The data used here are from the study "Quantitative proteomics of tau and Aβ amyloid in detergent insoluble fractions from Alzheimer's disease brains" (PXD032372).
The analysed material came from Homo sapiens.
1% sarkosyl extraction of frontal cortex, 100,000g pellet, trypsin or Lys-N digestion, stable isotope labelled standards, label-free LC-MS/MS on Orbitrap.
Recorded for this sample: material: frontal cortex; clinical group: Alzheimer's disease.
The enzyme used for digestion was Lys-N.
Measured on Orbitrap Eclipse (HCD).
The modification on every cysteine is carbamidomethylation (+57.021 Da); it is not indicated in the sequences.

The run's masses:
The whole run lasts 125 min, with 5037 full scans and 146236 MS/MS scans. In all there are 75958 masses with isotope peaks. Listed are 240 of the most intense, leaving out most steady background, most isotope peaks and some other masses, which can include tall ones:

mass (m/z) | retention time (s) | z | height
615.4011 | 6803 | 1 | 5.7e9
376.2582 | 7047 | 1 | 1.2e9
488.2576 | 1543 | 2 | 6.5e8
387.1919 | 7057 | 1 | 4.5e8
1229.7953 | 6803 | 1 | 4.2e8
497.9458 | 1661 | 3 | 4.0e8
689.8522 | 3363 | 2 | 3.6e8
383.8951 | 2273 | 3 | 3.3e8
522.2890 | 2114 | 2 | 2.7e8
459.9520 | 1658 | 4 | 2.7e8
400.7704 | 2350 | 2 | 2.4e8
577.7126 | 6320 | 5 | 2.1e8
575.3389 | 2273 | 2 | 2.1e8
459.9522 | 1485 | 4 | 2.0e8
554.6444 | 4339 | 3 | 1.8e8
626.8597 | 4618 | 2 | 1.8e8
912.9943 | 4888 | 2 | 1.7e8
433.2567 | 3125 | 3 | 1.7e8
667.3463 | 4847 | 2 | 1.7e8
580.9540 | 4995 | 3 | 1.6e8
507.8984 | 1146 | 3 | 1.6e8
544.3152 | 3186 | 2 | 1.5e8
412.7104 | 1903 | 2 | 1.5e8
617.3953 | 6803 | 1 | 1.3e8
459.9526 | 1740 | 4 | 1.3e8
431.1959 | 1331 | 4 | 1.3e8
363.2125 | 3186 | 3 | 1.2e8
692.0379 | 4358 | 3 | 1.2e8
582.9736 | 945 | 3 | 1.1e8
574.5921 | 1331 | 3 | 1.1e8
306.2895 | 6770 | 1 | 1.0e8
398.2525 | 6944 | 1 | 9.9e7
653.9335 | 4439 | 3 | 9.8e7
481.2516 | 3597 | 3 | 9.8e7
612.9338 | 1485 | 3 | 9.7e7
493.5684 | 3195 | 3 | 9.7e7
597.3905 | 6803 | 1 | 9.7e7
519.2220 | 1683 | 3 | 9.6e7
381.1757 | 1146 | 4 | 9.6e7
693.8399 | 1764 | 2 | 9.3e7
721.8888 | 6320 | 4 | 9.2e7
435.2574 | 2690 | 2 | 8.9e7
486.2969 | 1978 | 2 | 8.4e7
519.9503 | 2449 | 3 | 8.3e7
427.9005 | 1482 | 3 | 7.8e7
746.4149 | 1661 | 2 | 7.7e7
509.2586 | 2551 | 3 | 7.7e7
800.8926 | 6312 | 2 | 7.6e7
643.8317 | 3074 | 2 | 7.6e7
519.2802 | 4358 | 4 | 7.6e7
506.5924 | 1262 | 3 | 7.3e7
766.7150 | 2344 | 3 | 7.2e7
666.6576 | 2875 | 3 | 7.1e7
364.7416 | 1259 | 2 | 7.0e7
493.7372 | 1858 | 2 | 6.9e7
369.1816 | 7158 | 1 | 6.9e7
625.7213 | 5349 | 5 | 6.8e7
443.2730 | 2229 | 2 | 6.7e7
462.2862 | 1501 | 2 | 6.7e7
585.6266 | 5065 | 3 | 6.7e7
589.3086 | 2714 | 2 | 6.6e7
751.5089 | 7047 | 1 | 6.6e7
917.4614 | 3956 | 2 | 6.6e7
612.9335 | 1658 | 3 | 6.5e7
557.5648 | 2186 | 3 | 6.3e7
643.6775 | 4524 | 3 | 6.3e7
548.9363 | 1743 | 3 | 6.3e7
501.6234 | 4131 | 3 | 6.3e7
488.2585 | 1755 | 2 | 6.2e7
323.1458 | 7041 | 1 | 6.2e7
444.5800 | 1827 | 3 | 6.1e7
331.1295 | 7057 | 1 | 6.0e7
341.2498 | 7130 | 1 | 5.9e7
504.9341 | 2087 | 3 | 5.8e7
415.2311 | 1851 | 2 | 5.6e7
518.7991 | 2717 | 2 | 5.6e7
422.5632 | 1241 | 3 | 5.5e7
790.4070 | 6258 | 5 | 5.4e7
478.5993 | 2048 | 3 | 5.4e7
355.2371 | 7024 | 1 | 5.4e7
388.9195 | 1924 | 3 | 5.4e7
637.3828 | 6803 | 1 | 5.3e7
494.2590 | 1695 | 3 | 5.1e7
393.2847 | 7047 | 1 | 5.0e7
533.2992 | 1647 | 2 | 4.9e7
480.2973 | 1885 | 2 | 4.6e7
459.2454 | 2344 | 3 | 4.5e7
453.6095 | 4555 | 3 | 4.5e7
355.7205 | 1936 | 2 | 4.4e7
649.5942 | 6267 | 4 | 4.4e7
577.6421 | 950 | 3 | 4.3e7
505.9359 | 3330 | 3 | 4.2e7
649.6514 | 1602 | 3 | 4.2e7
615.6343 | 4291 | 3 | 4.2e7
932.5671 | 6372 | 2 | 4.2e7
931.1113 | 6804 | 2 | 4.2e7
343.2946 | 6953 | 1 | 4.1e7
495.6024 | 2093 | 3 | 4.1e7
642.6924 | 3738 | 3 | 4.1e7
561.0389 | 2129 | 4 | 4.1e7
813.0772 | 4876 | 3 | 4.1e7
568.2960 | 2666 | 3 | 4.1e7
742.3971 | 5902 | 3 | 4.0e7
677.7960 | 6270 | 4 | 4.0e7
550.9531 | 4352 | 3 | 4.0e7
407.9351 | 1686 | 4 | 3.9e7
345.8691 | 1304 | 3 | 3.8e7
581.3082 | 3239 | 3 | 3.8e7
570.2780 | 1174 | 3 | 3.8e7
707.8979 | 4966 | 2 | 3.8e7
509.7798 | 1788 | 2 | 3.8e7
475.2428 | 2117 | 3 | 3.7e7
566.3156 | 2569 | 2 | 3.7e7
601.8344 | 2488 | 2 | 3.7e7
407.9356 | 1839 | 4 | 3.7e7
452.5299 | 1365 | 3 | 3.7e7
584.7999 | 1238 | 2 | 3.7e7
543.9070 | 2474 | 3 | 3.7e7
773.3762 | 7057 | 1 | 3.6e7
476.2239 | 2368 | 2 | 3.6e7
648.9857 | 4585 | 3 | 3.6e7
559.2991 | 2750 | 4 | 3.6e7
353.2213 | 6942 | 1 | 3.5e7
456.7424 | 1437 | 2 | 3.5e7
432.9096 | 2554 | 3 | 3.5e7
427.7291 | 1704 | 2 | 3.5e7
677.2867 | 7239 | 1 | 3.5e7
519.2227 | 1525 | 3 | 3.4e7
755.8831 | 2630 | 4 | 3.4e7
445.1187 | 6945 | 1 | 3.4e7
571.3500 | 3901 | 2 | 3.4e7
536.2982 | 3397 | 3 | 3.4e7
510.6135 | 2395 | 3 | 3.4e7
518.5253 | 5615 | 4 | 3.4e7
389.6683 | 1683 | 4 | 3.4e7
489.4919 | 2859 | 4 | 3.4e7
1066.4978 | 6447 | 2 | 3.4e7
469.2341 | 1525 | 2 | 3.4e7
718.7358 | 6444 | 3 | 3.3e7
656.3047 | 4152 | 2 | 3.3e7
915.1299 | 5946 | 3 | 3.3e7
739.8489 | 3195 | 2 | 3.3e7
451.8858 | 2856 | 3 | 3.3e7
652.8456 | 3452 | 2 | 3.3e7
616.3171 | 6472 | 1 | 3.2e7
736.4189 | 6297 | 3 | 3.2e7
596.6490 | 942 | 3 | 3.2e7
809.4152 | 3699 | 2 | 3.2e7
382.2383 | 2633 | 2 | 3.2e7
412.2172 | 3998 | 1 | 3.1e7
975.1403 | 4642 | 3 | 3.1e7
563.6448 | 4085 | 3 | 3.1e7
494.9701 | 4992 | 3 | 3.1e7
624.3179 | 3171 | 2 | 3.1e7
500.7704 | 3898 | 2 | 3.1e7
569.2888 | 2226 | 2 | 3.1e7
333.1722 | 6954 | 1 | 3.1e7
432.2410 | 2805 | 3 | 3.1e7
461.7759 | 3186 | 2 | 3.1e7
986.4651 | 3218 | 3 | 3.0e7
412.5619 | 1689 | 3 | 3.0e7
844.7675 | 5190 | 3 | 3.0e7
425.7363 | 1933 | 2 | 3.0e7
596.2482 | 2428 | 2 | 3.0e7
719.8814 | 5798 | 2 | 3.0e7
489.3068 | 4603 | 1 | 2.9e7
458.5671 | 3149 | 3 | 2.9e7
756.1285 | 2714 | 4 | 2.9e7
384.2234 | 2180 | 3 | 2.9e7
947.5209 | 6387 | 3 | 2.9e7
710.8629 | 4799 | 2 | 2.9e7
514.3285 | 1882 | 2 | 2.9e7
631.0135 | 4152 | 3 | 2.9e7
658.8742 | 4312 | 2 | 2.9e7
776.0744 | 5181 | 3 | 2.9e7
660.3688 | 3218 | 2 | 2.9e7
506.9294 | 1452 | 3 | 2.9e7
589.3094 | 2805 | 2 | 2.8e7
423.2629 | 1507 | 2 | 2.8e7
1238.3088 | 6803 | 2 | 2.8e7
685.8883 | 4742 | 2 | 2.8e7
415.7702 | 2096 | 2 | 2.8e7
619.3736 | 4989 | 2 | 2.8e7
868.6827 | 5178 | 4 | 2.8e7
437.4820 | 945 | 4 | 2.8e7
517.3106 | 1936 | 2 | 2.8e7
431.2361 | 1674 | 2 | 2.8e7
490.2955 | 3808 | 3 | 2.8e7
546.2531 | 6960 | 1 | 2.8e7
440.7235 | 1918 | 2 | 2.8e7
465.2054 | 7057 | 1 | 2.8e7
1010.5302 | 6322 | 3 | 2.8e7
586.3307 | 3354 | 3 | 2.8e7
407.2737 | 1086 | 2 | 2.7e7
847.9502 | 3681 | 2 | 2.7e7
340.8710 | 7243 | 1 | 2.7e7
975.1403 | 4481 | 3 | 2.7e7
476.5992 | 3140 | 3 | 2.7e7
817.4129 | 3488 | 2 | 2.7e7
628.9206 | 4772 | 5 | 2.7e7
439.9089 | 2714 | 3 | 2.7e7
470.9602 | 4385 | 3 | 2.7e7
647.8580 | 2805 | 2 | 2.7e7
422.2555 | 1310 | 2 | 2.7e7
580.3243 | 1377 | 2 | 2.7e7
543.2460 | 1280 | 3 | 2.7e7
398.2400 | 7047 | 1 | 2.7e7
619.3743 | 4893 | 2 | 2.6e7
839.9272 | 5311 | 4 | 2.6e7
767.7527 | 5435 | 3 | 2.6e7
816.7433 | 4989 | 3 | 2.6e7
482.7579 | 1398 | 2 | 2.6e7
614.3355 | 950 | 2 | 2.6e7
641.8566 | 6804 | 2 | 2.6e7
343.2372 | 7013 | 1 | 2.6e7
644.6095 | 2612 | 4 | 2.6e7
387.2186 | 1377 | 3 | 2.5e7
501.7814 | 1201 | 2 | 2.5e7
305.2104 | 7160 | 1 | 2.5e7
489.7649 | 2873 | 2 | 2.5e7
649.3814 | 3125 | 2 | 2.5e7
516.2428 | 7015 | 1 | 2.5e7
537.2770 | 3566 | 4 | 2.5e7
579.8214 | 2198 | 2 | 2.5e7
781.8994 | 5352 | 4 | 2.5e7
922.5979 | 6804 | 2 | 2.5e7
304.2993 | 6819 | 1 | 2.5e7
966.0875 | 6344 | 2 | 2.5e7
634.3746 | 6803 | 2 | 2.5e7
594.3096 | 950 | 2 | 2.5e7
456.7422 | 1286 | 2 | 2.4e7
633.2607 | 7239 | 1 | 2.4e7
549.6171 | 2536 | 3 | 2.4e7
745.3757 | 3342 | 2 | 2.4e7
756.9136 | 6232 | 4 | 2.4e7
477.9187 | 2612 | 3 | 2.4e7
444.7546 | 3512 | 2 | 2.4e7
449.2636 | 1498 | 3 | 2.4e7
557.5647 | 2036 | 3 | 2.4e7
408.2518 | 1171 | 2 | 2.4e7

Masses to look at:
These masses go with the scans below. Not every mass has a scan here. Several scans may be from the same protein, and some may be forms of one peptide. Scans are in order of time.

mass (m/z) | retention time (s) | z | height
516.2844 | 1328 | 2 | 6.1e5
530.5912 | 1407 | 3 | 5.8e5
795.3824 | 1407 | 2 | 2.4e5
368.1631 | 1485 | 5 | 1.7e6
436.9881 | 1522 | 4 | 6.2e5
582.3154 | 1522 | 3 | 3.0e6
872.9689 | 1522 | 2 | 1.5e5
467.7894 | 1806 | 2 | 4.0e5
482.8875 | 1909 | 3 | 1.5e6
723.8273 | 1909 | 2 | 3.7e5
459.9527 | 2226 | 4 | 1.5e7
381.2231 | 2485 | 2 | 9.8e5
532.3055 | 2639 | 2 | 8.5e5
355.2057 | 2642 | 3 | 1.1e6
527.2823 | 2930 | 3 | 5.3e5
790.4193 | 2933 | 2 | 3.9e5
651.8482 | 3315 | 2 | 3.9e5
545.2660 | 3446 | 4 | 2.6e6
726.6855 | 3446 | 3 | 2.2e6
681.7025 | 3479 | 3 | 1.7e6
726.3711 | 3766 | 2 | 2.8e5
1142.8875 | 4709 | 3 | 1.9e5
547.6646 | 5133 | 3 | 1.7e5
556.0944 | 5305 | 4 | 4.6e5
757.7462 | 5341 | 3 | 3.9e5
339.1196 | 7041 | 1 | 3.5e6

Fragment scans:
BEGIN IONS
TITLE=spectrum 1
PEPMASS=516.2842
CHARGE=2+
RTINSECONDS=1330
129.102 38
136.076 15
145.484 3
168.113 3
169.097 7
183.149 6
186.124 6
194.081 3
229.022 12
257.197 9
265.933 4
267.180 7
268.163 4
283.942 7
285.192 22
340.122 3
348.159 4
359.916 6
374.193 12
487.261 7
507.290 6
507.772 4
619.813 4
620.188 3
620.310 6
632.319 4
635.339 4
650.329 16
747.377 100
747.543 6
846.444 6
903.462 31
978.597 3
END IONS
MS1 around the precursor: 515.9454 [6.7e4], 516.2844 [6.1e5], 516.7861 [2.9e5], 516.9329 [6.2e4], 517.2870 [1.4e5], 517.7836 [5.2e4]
Peak annotations: y4 487.261 | y5 650.329 | y6 747.377 | y6²⁺ 374.193 | y7 846.444 | y8 903.462 | b2 186.124 | b3 285.192 | y5-H2O 632.319 | b2-H2O 168.113 | b2-NH3 169.097 | b3-H2O 267.180 | b3-NH3 268.163 | a3 257.197 | parent-NH3²⁺ 507.772 | imm Y 136.076
Call: KGVPYSQRP (very strong)

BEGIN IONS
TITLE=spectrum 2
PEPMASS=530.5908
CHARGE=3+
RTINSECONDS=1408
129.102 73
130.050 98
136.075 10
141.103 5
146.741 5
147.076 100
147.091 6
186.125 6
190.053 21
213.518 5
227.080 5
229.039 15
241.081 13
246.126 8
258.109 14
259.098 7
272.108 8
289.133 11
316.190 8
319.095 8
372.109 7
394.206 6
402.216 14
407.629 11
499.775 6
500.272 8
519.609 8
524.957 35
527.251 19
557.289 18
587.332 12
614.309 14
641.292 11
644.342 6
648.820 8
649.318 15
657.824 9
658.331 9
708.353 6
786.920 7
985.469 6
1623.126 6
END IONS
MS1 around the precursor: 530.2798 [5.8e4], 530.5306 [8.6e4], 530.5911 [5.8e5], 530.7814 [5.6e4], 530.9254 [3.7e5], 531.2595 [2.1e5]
Peak annotations: y1 147.076 | b2 289.133 | b3 402.216 | b5 587.332 | b10²⁺ 499.775 | b11²⁺ 557.289 | b12²⁺ 614.309 | b13²⁺ 657.824 | y1-NH3 130.050 | y2-H2O 258.109 | b2-NH3 272.108 | b13-H2O²⁺ 648.820 | b13-NH3²⁺ 649.318 | int(GK) 186.125 | b13²⁺ iso1 658.331
Call: KCIGKPGGSLDNSEQ (very strong)

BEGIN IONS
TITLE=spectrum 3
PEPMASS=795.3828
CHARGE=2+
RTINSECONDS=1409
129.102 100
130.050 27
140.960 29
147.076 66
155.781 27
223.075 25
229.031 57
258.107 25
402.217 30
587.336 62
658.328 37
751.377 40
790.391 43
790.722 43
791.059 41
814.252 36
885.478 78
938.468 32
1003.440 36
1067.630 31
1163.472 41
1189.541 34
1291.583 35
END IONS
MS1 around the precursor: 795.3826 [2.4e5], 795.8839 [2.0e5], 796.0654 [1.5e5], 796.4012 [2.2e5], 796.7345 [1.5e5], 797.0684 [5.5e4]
The same neutral mass as scan 2, at another charge and at about the same time. Shared peaks include that scan's b3, b5 and y1.
Peak annotations: y1 147.076 | y10 1003.440 | b3 402.217 | b5 587.336 | b9 885.478 | y1-NH3 130.050 | y2-H2O 258.107
Call: KCIGKPGGSLDNSEQ (strong)

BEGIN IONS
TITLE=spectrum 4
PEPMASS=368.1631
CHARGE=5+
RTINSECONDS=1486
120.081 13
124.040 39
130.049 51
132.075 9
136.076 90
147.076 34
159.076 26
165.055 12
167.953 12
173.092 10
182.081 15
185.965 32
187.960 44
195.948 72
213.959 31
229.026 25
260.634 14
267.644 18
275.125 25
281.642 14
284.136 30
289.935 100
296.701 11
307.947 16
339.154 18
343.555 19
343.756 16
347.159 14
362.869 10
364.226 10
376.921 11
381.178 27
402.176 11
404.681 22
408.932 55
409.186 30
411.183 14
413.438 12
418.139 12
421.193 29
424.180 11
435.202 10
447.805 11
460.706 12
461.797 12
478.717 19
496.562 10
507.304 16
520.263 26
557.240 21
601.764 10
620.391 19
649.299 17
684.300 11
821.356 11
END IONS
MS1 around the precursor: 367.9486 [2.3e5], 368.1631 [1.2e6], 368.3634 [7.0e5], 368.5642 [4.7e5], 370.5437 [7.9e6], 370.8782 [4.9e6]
Peak annotations: y5 520.263 | y6 649.299 | y8 821.356
Call: KSWEDNQQGDEALDTT (weak)

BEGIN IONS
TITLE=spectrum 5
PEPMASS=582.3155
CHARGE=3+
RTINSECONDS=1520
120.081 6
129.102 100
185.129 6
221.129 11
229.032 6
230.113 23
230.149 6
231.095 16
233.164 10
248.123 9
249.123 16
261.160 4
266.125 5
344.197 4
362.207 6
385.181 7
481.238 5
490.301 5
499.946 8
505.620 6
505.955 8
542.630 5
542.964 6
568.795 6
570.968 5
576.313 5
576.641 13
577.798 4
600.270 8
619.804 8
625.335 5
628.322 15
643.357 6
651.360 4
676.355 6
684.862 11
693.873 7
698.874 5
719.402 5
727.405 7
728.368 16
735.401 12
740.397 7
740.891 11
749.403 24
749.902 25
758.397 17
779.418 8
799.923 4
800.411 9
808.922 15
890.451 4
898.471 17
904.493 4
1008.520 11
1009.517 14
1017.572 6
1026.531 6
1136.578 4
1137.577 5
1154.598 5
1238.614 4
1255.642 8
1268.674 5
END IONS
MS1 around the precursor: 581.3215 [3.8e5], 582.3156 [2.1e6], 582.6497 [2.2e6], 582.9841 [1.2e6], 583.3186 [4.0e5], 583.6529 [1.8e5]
Peak annotations: y2 248.123 | y3 385.181 | y5 600.270 | y6 728.368 | y8 898.471 | y9 1026.531 | y10 1154.598 | y10²⁺ 577.798 | y11 1255.642 | y11²⁺ 628.322 | y12²⁺ 684.862 | y13²⁺ 758.397 | y14²⁺ 808.922 | b2 230.149 | b4 490.301 | b6 719.402 | b8 904.493 | b9 1017.572 | b13²⁺ 749.403 | y2-H2O 230.113 | y2-NH3 231.095 | y9-H2O 1008.520 | y10-H2O 1136.578 | y10-H2O²⁺ 568.795 | y11-NH3 1238.614 | y11-NH3²⁺ 619.804 | y12-NH3²⁺ 676.355 | y14-H2O²⁺ 799.923 | y14-NH3²⁺ 800.411 | b13-NH3²⁺ 740.891 | parent-H2O³⁺ 576.313 | parent-NH3³⁺ 576.641 | int(TF-CO) 221.129 | int(FI-CO) 233.164 | int(TF) 249.123 | int(FI) 261.160 | int(QH) 266.125 | int(TFI-H2O) 344.197 | int(TFI) 362.207 | imm F 120.081 | b13²⁺ iso1 749.902 | y9-H2O iso1 1009.517 | y10-H2O iso1 1137.577
Call: KTFITQQGIKSQHQT (very strong)

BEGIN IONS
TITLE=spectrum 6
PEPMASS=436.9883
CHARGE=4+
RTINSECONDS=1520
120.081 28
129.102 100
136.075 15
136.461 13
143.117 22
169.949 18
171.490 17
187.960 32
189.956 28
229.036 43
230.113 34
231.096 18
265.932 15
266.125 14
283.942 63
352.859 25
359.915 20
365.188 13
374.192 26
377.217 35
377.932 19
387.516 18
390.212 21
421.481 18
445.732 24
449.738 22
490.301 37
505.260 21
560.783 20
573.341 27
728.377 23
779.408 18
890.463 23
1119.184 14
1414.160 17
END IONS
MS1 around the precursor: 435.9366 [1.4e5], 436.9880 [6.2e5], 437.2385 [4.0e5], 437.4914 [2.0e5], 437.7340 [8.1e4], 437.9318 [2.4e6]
Peak annotations: y8²⁺ 449.738 | b3 377.217 | b4 490.301 | b10²⁺ 573.341 | y2-H2O 230.113 | y2-NH3 231.096 | y9-NH3²⁺ 505.260 | imm F 120.081
Call: KTFITQQGIKSQHQT (strong)

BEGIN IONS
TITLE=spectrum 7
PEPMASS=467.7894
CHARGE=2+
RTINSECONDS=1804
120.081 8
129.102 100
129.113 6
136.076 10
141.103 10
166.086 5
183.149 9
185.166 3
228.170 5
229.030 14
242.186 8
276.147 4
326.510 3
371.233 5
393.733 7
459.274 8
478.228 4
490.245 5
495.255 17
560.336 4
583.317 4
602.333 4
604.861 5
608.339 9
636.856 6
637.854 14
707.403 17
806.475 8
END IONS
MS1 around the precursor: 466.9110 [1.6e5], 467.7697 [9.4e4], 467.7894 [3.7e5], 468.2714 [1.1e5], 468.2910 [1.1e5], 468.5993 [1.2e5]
Peak annotations: y1 166.086 | y4 495.255 | y5 608.339 | y6 707.403 | y7 806.475 | b2 228.170 | y4-NH3 478.228 | parent-NH3²⁺ 459.274 | imm F 120.081
Call: KVVIKSNF (very strong)

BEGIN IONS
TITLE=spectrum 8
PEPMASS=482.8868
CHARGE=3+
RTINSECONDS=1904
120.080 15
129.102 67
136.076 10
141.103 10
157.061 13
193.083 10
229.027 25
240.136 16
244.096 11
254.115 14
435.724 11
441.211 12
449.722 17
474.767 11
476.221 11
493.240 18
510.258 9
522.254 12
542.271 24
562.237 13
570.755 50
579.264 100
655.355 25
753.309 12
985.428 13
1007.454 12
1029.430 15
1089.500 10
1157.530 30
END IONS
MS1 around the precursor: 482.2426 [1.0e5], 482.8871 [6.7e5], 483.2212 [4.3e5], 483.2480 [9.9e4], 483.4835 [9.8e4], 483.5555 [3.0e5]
Peak annotations: y2 193.083 | b4 542.271 | b5 655.355 | b7²⁺ 449.722 | b8²⁺ 493.240 | b10 1157.530 | b10²⁺ 579.264 | b2-H2O 240.136 | b7-NH3²⁺ 441.211 | b10-NH3²⁺ 570.755 | imm F 120.080
Call: KEFHLNESGDPSS (very strong)

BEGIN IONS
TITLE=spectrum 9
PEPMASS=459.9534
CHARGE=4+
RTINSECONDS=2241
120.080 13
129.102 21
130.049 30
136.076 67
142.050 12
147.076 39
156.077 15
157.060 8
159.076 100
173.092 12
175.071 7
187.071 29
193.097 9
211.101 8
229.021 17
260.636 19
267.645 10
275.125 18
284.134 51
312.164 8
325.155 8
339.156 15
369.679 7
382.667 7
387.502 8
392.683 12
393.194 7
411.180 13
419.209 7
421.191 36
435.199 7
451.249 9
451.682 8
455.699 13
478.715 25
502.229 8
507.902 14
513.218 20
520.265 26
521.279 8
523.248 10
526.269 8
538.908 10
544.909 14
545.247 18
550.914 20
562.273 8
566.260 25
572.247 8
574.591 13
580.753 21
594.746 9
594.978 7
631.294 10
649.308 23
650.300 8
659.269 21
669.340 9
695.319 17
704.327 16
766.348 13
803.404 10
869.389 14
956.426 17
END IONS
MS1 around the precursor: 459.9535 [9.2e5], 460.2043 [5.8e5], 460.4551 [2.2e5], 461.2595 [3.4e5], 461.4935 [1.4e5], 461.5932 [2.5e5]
Peak annotations: y5 520.265 | y6 649.308 | b10²⁺ 594.746 | b11²⁺ 659.269 | y6-H2O 631.294 | b3-NH3²⁺ 193.097 | parent-NH3⁴⁺ 455.699
Call: KSWEDNQQGDEALDTT (weak)

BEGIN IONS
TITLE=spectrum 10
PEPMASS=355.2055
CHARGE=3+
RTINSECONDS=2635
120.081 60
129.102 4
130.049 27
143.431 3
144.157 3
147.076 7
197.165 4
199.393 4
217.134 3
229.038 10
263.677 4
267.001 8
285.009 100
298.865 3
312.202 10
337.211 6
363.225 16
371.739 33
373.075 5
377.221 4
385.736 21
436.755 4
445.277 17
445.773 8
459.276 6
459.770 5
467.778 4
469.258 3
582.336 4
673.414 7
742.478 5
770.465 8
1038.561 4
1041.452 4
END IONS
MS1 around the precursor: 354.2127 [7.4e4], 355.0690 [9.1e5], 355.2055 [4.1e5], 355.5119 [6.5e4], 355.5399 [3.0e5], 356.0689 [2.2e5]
Peak annotations: y1 147.076 | b4²⁺ 263.677 | b5²⁺ 312.202 | b6 770.465 | b6²⁺ 385.736 | y1-NH3 130.049 | b6-NH3²⁺ 377.221 | imm F 120.081
Call: KLRQPFFQ (very strong)

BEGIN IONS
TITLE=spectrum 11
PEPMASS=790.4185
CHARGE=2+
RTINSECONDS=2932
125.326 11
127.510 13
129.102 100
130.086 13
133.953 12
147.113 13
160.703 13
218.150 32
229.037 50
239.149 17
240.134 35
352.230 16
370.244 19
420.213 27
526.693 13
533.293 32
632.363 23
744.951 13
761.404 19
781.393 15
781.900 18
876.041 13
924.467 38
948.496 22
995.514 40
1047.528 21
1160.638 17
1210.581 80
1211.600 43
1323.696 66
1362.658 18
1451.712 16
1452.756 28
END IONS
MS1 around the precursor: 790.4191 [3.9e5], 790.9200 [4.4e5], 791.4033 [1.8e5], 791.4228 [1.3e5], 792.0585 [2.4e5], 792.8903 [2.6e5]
Peak annotations: y1 147.113 | y2 218.150 | y4 420.213 | y5 533.293 | y6 632.363 | y7 761.404 | y8 924.467 | y9 995.514 | y11 1210.581 | y12 1323.696 | y13 1451.712 | b3 370.244 | b8 948.496 | b9 1047.528 | b10 1160.638 | y1-H2O 129.102 | y1-NH3 130.086 | b2-H2O 239.149 | b2-NH3 240.134 | b3-H2O 352.230 | parent-NH3²⁺ 781.900
Call: KQISQAYEVLSDAK (very strong)

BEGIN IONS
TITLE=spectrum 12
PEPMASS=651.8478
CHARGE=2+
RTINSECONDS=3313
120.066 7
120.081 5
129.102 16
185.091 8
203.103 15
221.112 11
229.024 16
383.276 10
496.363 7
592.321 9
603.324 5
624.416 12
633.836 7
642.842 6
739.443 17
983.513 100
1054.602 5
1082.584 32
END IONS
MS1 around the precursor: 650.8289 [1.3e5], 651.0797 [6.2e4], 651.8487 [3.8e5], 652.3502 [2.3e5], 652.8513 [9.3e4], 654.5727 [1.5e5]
Peak annotations: y1 120.066 | y2 221.112 | b3 383.276 | b4 496.363 | b5 624.416 | b6 739.443 | b8 983.513 | b9 1082.584 | b10²⁺ 592.321 | y2-H2O 203.103 | parent-H2O²⁺ 642.842
Call: RIILQDEDVTT (very strong)

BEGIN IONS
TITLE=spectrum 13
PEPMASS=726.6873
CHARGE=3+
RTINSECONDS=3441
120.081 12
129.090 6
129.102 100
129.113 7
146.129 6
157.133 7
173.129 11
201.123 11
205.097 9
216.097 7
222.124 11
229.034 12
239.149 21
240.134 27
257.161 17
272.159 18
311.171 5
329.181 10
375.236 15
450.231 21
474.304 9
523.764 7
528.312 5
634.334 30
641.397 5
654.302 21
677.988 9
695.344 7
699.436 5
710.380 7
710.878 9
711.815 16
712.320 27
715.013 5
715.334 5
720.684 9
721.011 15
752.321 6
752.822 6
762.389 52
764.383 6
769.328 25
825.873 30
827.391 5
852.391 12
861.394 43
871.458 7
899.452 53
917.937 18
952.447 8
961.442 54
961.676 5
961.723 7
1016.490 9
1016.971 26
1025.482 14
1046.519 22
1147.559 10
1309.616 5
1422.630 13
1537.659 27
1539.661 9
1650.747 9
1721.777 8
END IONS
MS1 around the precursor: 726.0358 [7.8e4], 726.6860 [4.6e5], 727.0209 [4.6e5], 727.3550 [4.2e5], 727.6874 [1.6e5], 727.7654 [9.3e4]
Peak annotations: y3 375.236 | y4 474.304 | y5 634.334 | y6 762.389 | y7 899.452 | y7²⁺ 450.231 | y8 1046.519 | y8²⁺ 523.764 | y9 1147.559 | y10²⁺ 654.302 | y11 1422.630 | y11²⁺ 711.815 | y12 1537.659 | y12²⁺ 769.328 | y13 1650.747 | y13²⁺ 825.873 | y14 1721.777 | y14²⁺ 861.394 | y15²⁺ 917.937 | y16²⁺ 961.442 | y17²⁺ 1025.482 | b2 257.161 | b5 528.312 | b6 641.397 | b8 871.458 | y2-H2O 201.123 | y14-H2O²⁺ 852.391 | y16-H2O²⁺ 952.447 | y17-NH3²⁺ 1016.971 | b2-H2O 239.149 | b2-NH3 240.134 | b2-H2O²⁺ 120.081 | parent-H2O³⁺ 720.684 | parent-NH3³⁺ 721.011 | int(QS) 216.097 | int(SIA) 272.159 | int(QSI-H2O) 311.171 | int(QSI) 329.181 | imm R 129.113 | y11²⁺ iso1 712.320
Call: KQSIAIDDCTFHQCVRLS (very strong)

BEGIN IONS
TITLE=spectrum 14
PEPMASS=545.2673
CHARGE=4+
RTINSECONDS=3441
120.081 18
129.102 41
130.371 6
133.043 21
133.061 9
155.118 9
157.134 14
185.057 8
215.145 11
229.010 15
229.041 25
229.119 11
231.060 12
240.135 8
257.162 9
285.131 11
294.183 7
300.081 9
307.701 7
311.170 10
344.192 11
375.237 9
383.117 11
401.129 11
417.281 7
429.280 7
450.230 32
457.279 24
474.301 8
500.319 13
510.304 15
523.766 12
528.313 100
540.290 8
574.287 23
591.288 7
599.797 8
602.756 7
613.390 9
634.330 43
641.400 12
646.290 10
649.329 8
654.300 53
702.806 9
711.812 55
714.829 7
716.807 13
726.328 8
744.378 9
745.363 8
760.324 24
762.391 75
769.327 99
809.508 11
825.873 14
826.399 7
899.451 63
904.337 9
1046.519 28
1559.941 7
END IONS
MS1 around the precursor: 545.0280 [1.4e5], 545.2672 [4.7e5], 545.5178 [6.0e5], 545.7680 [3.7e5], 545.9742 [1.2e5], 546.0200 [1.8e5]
Same neutral mass as scan 13, in a different charge state and at about the same time. The peaks in common include that scan's y7, y7²⁺, y8, y8²⁺, y10²⁺, y11²⁺, y12²⁺ and y13²⁺.
Peak annotations: y3 375.237 | y4 474.301 | y5 634.330 | y6 762.391 | y7 899.451 | y7²⁺ 450.230 | y8 1046.519 | y8²⁺ 523.766 | y9²⁺ 574.287 | y10²⁺ 654.300 | y11²⁺ 711.812 | y12²⁺ 769.327 | y13²⁺ 825.873 | b2 257.162 | b3 344.192 | b4 457.279 | b5 528.313 | b6 641.400 | y6-H2O 744.378 | y6-NH3 745.363 | y11-H2O²⁺ 702.806 | y12-H2O²⁺ 760.324 | b2-NH3 240.135 | b2-H2O²⁺ 120.081 | b5-H2O 510.304 | a4 429.280 | a5 500.319 | int(ID) 229.119 | int(DD) 231.060 | imm C(cam) 133.043
Call: KQSIAIDDCTFHQCVRLS (very strong)

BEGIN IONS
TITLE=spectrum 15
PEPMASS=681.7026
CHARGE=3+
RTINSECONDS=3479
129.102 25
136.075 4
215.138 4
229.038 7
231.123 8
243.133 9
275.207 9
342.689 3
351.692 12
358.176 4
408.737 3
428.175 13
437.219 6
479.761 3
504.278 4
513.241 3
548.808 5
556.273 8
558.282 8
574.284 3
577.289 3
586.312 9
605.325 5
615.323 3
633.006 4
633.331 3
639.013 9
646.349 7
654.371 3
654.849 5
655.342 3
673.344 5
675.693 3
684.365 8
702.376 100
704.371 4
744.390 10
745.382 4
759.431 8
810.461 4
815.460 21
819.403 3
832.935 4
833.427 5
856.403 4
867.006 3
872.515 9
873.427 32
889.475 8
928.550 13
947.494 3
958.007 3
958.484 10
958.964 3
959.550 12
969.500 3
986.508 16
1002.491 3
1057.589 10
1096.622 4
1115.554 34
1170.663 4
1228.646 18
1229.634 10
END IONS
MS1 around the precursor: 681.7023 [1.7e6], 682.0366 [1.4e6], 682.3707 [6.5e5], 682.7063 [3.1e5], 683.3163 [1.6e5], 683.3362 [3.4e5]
Peak annotations: y2 275.207 | y4 504.278 | y5 605.325 | y6 702.376 | y6²⁺ 351.692 | y7 815.460 | y8 928.550 | y9 1057.589 | y10 1170.663 | y17²⁺ 958.007 | b5 586.312 | b6 673.344 | b7 744.390 | b8 873.427 | b8²⁺ 437.219 | b9 986.508 | b10 1115.554 | b10²⁺ 558.282 | b11 1228.646 | y1-H2O 129.102 | y6-H2O 684.365 | y6-H2O²⁺ 342.689 | b6-H2O 655.342 | b8-NH3 856.403 | b9-NH3 969.500 | parent-H2O³⁺ 675.693 | int(EI-CO) 215.138 | int(EI) 243.133 | int(PTND) 428.175 | int(PTNDK) 556.273
Call: KESQISAEIELLPTNDKK (very strong)
Another precursor seems to contribute: KHLEINPDHSIIETLRQ, charge 3, m/z 681.70; its peaks: y5 646.349 | y6 759.431 | y7 872.515 | b8 947.494 | y8 959.550

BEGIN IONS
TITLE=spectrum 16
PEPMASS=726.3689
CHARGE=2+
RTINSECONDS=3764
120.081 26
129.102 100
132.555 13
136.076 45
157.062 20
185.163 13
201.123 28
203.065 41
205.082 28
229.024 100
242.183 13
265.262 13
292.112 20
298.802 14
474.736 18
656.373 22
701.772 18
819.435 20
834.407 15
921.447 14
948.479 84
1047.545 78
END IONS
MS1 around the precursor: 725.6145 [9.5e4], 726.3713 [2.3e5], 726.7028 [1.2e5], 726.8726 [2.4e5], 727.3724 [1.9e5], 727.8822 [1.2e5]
Compared with scan 11, this peptide measures about 128.10 Da lighter. Shared peaks include that scan's b8 and b9. Shifted by that mass: that scan's y4 to 292.112 (y3 here).
Peak annotations: y2 205.082 | y3 292.112 | b6 656.373 | b7 819.435 | b8 948.479 | b9 1047.545 | int(IS) 201.123 | int(SD) 203.065 | imm Y 136.076
Call: KQISQAYEVLSDA (very strong)

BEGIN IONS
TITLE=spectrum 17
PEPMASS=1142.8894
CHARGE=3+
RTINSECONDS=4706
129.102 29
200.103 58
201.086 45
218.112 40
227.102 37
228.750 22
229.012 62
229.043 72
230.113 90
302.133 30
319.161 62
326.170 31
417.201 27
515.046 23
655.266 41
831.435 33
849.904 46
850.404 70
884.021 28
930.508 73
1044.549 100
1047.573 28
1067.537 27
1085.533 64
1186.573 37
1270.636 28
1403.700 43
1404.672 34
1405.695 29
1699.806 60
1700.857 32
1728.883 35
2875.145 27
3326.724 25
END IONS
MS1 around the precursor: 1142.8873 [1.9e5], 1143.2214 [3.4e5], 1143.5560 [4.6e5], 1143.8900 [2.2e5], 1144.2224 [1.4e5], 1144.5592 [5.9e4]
Peak annotations: y2 218.112 | y3 319.161 | y13 1403.700 | b7 831.435 | b8 930.508 | b9 1044.549 | b11 1270.636 | b15²⁺ 849.904 | y2-H2O 200.103 | y2-NH3 201.086 | y3-NH3 302.133 | int(PEV) 326.170 | int(PENENA) 655.266 | b15²⁺ iso1 850.404
Call: KTLTLNCVNPENENAPEVPVKGLDCDTVTQA (strong)

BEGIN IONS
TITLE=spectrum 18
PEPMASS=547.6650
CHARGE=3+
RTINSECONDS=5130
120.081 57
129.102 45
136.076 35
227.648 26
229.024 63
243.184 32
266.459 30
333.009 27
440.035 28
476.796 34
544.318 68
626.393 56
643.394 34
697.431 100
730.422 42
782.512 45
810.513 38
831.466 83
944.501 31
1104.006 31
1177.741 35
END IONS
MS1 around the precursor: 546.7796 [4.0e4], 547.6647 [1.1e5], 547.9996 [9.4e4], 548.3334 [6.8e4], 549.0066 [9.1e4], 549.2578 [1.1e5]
Peak annotations: none
Call: no confident match

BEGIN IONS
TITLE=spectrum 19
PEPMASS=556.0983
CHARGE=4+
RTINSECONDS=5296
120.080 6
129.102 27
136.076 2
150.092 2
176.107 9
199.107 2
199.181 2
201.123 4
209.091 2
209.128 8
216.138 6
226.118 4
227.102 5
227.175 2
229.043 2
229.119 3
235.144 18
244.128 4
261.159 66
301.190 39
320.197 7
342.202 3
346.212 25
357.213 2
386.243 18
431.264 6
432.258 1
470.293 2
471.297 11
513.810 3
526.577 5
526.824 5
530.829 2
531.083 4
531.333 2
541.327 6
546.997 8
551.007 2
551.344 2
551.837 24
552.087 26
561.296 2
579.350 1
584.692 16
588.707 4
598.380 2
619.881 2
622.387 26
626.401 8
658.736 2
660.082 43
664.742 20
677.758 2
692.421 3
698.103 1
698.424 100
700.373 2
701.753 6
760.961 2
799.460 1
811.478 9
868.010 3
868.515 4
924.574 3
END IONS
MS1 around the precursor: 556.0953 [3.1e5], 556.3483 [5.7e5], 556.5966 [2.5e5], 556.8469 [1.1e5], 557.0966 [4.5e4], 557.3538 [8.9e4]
Peak annotations: y4 432.258 | y5 561.296 | y9²⁺ 513.810 | y11²⁺ 619.881 | y14³⁺ 546.997 | y15³⁺ 584.692 | y16³⁺ 622.387 | y17³⁺ 660.082 | y18³⁺ 698.424 | b2 244.128 | b3 357.213 | b4 470.293 | b10²⁺ 598.380 | y6-NH3 700.373 | y14-NH3²⁺ 811.478 | b2-H2O 226.118 | b2-NH3 227.102 | parent-NH3⁴⁺ 551.837 | int(II-CO) 199.181 | int(DI-CO) 201.123 | int(II) 227.175 | int(DI) 229.119 | int(DII) 342.202 | int(ILPF) 471.297 | imm F 120.080 | parent-NH3⁴⁺ iso1 552.087
Call: KDIILPFRVIPLVREVGRT (strong)

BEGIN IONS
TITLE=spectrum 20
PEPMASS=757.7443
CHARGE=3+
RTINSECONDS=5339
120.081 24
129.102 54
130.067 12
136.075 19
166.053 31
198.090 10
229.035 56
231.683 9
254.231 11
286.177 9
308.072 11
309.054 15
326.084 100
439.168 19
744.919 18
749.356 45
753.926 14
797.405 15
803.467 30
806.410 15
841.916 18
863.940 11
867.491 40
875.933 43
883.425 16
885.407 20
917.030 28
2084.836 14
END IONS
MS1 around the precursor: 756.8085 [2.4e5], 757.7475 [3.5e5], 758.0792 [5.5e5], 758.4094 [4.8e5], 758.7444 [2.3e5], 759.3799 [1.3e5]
Peak annotations: y1 166.053 | y2 326.084 | y3 439.168 | b14²⁺ 753.926 | b15²⁺ 803.467 | b16²⁺ 867.491 | b17²⁺ 917.030 | y2-H2O 308.072 | b14-H2O²⁺ 744.919
Call: KIEVRIPTPLNTSGVQVICM(ox) (strong)

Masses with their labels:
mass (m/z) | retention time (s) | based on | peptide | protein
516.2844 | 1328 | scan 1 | KGVPYSQRP | PLXNA1
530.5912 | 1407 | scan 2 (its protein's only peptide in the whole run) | KCIGKPGGSLDNSEQ | TIMM13 (rests on one peptide)
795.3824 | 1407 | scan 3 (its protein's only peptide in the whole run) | KCIGKPGGSLDNSEQ | TIMM13 (rests on one peptide)
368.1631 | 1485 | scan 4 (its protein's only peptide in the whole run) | KSWEDNQQGDEALDTT (uncertain) | SPOCK2, if the peptide is right (rests on one peptide)
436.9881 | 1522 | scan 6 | KTFITQQGIKSQHQT | AP2M1
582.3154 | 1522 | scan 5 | KTFITQQGIKSQHQT | AP2M1
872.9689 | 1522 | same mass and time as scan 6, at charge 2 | KTFITQQGIKSQHQT | AP2M1
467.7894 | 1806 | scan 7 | KVVIKSNF | AP2M1
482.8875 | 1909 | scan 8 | KEFHLNESGDPSS | SET (or a close relative)
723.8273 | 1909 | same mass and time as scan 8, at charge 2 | KEFHLNESGDPSS | SET (or a close relative)
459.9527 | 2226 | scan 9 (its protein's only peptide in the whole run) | KSWEDNQQGDEALDTT (uncertain) | SPOCK2, if the peptide is right (rests on one peptide)
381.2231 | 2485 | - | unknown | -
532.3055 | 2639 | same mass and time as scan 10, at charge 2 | KLRQPFFQ | SET (or a close relative)
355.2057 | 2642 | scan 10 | KLRQPFFQ | SET (or a close relative)
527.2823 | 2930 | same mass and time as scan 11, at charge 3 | KQISQAYEVLSDAK | DNAJA1
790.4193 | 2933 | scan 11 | KQISQAYEVLSDAK | DNAJA1
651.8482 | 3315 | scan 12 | RIILQDEDVTT | PLXNA1 (or a close relative)
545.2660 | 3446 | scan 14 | KQSIAIDDCTFHQCVRLS | AP2M1
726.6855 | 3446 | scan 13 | KQSIAIDDCTFHQCVRLS | AP2M1
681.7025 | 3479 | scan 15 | KESQISAEIELLPTNDKK | AP2M1
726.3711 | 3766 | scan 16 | KQISQAYEVLSDA | DNAJA1
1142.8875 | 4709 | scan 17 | KTLTLNCVNPENENAPEVPVKGLDCDTVTQA | PLXNA1
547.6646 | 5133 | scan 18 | unknown | -
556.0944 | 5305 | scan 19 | KDIILPFRVIPLVREVGRT | AP2M1
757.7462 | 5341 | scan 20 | KIEVRIPTPLNTSGVQVICM(ox) | AP2M1
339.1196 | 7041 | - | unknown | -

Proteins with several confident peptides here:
- Scans 1, 12 and 17: 3 peptides of Plexin-A1 (PLXNA1, Q9UIW2). These scans cover residues 1501-1531, 1541-1549 and 1565-1575 of its 1896 residues. 1 of the peptides could also come from a close relative.
- Scans 5, 6, 7, 13, 14, 15, 19 and 20: 6 peptides of AP-2 complex subunit mu (AP2M1, Q96CW1). These scans cover residues 130-144, 238-255, 281-299, 304-311, 319-338 and 362-379 of its 435 residues.
- Scans 8 and 10: 2 peptides of Protein SET (SET, Q01105). These scans cover residues 75-82 and 154-166 of its 290 residues. Each could also come from a close relative.
- Scans 11 and 16: 2 peptides of DnaJ homolog subfamily A member 1 (DNAJA1, P31689). These scans cover residues 46-59 of its 397 residues.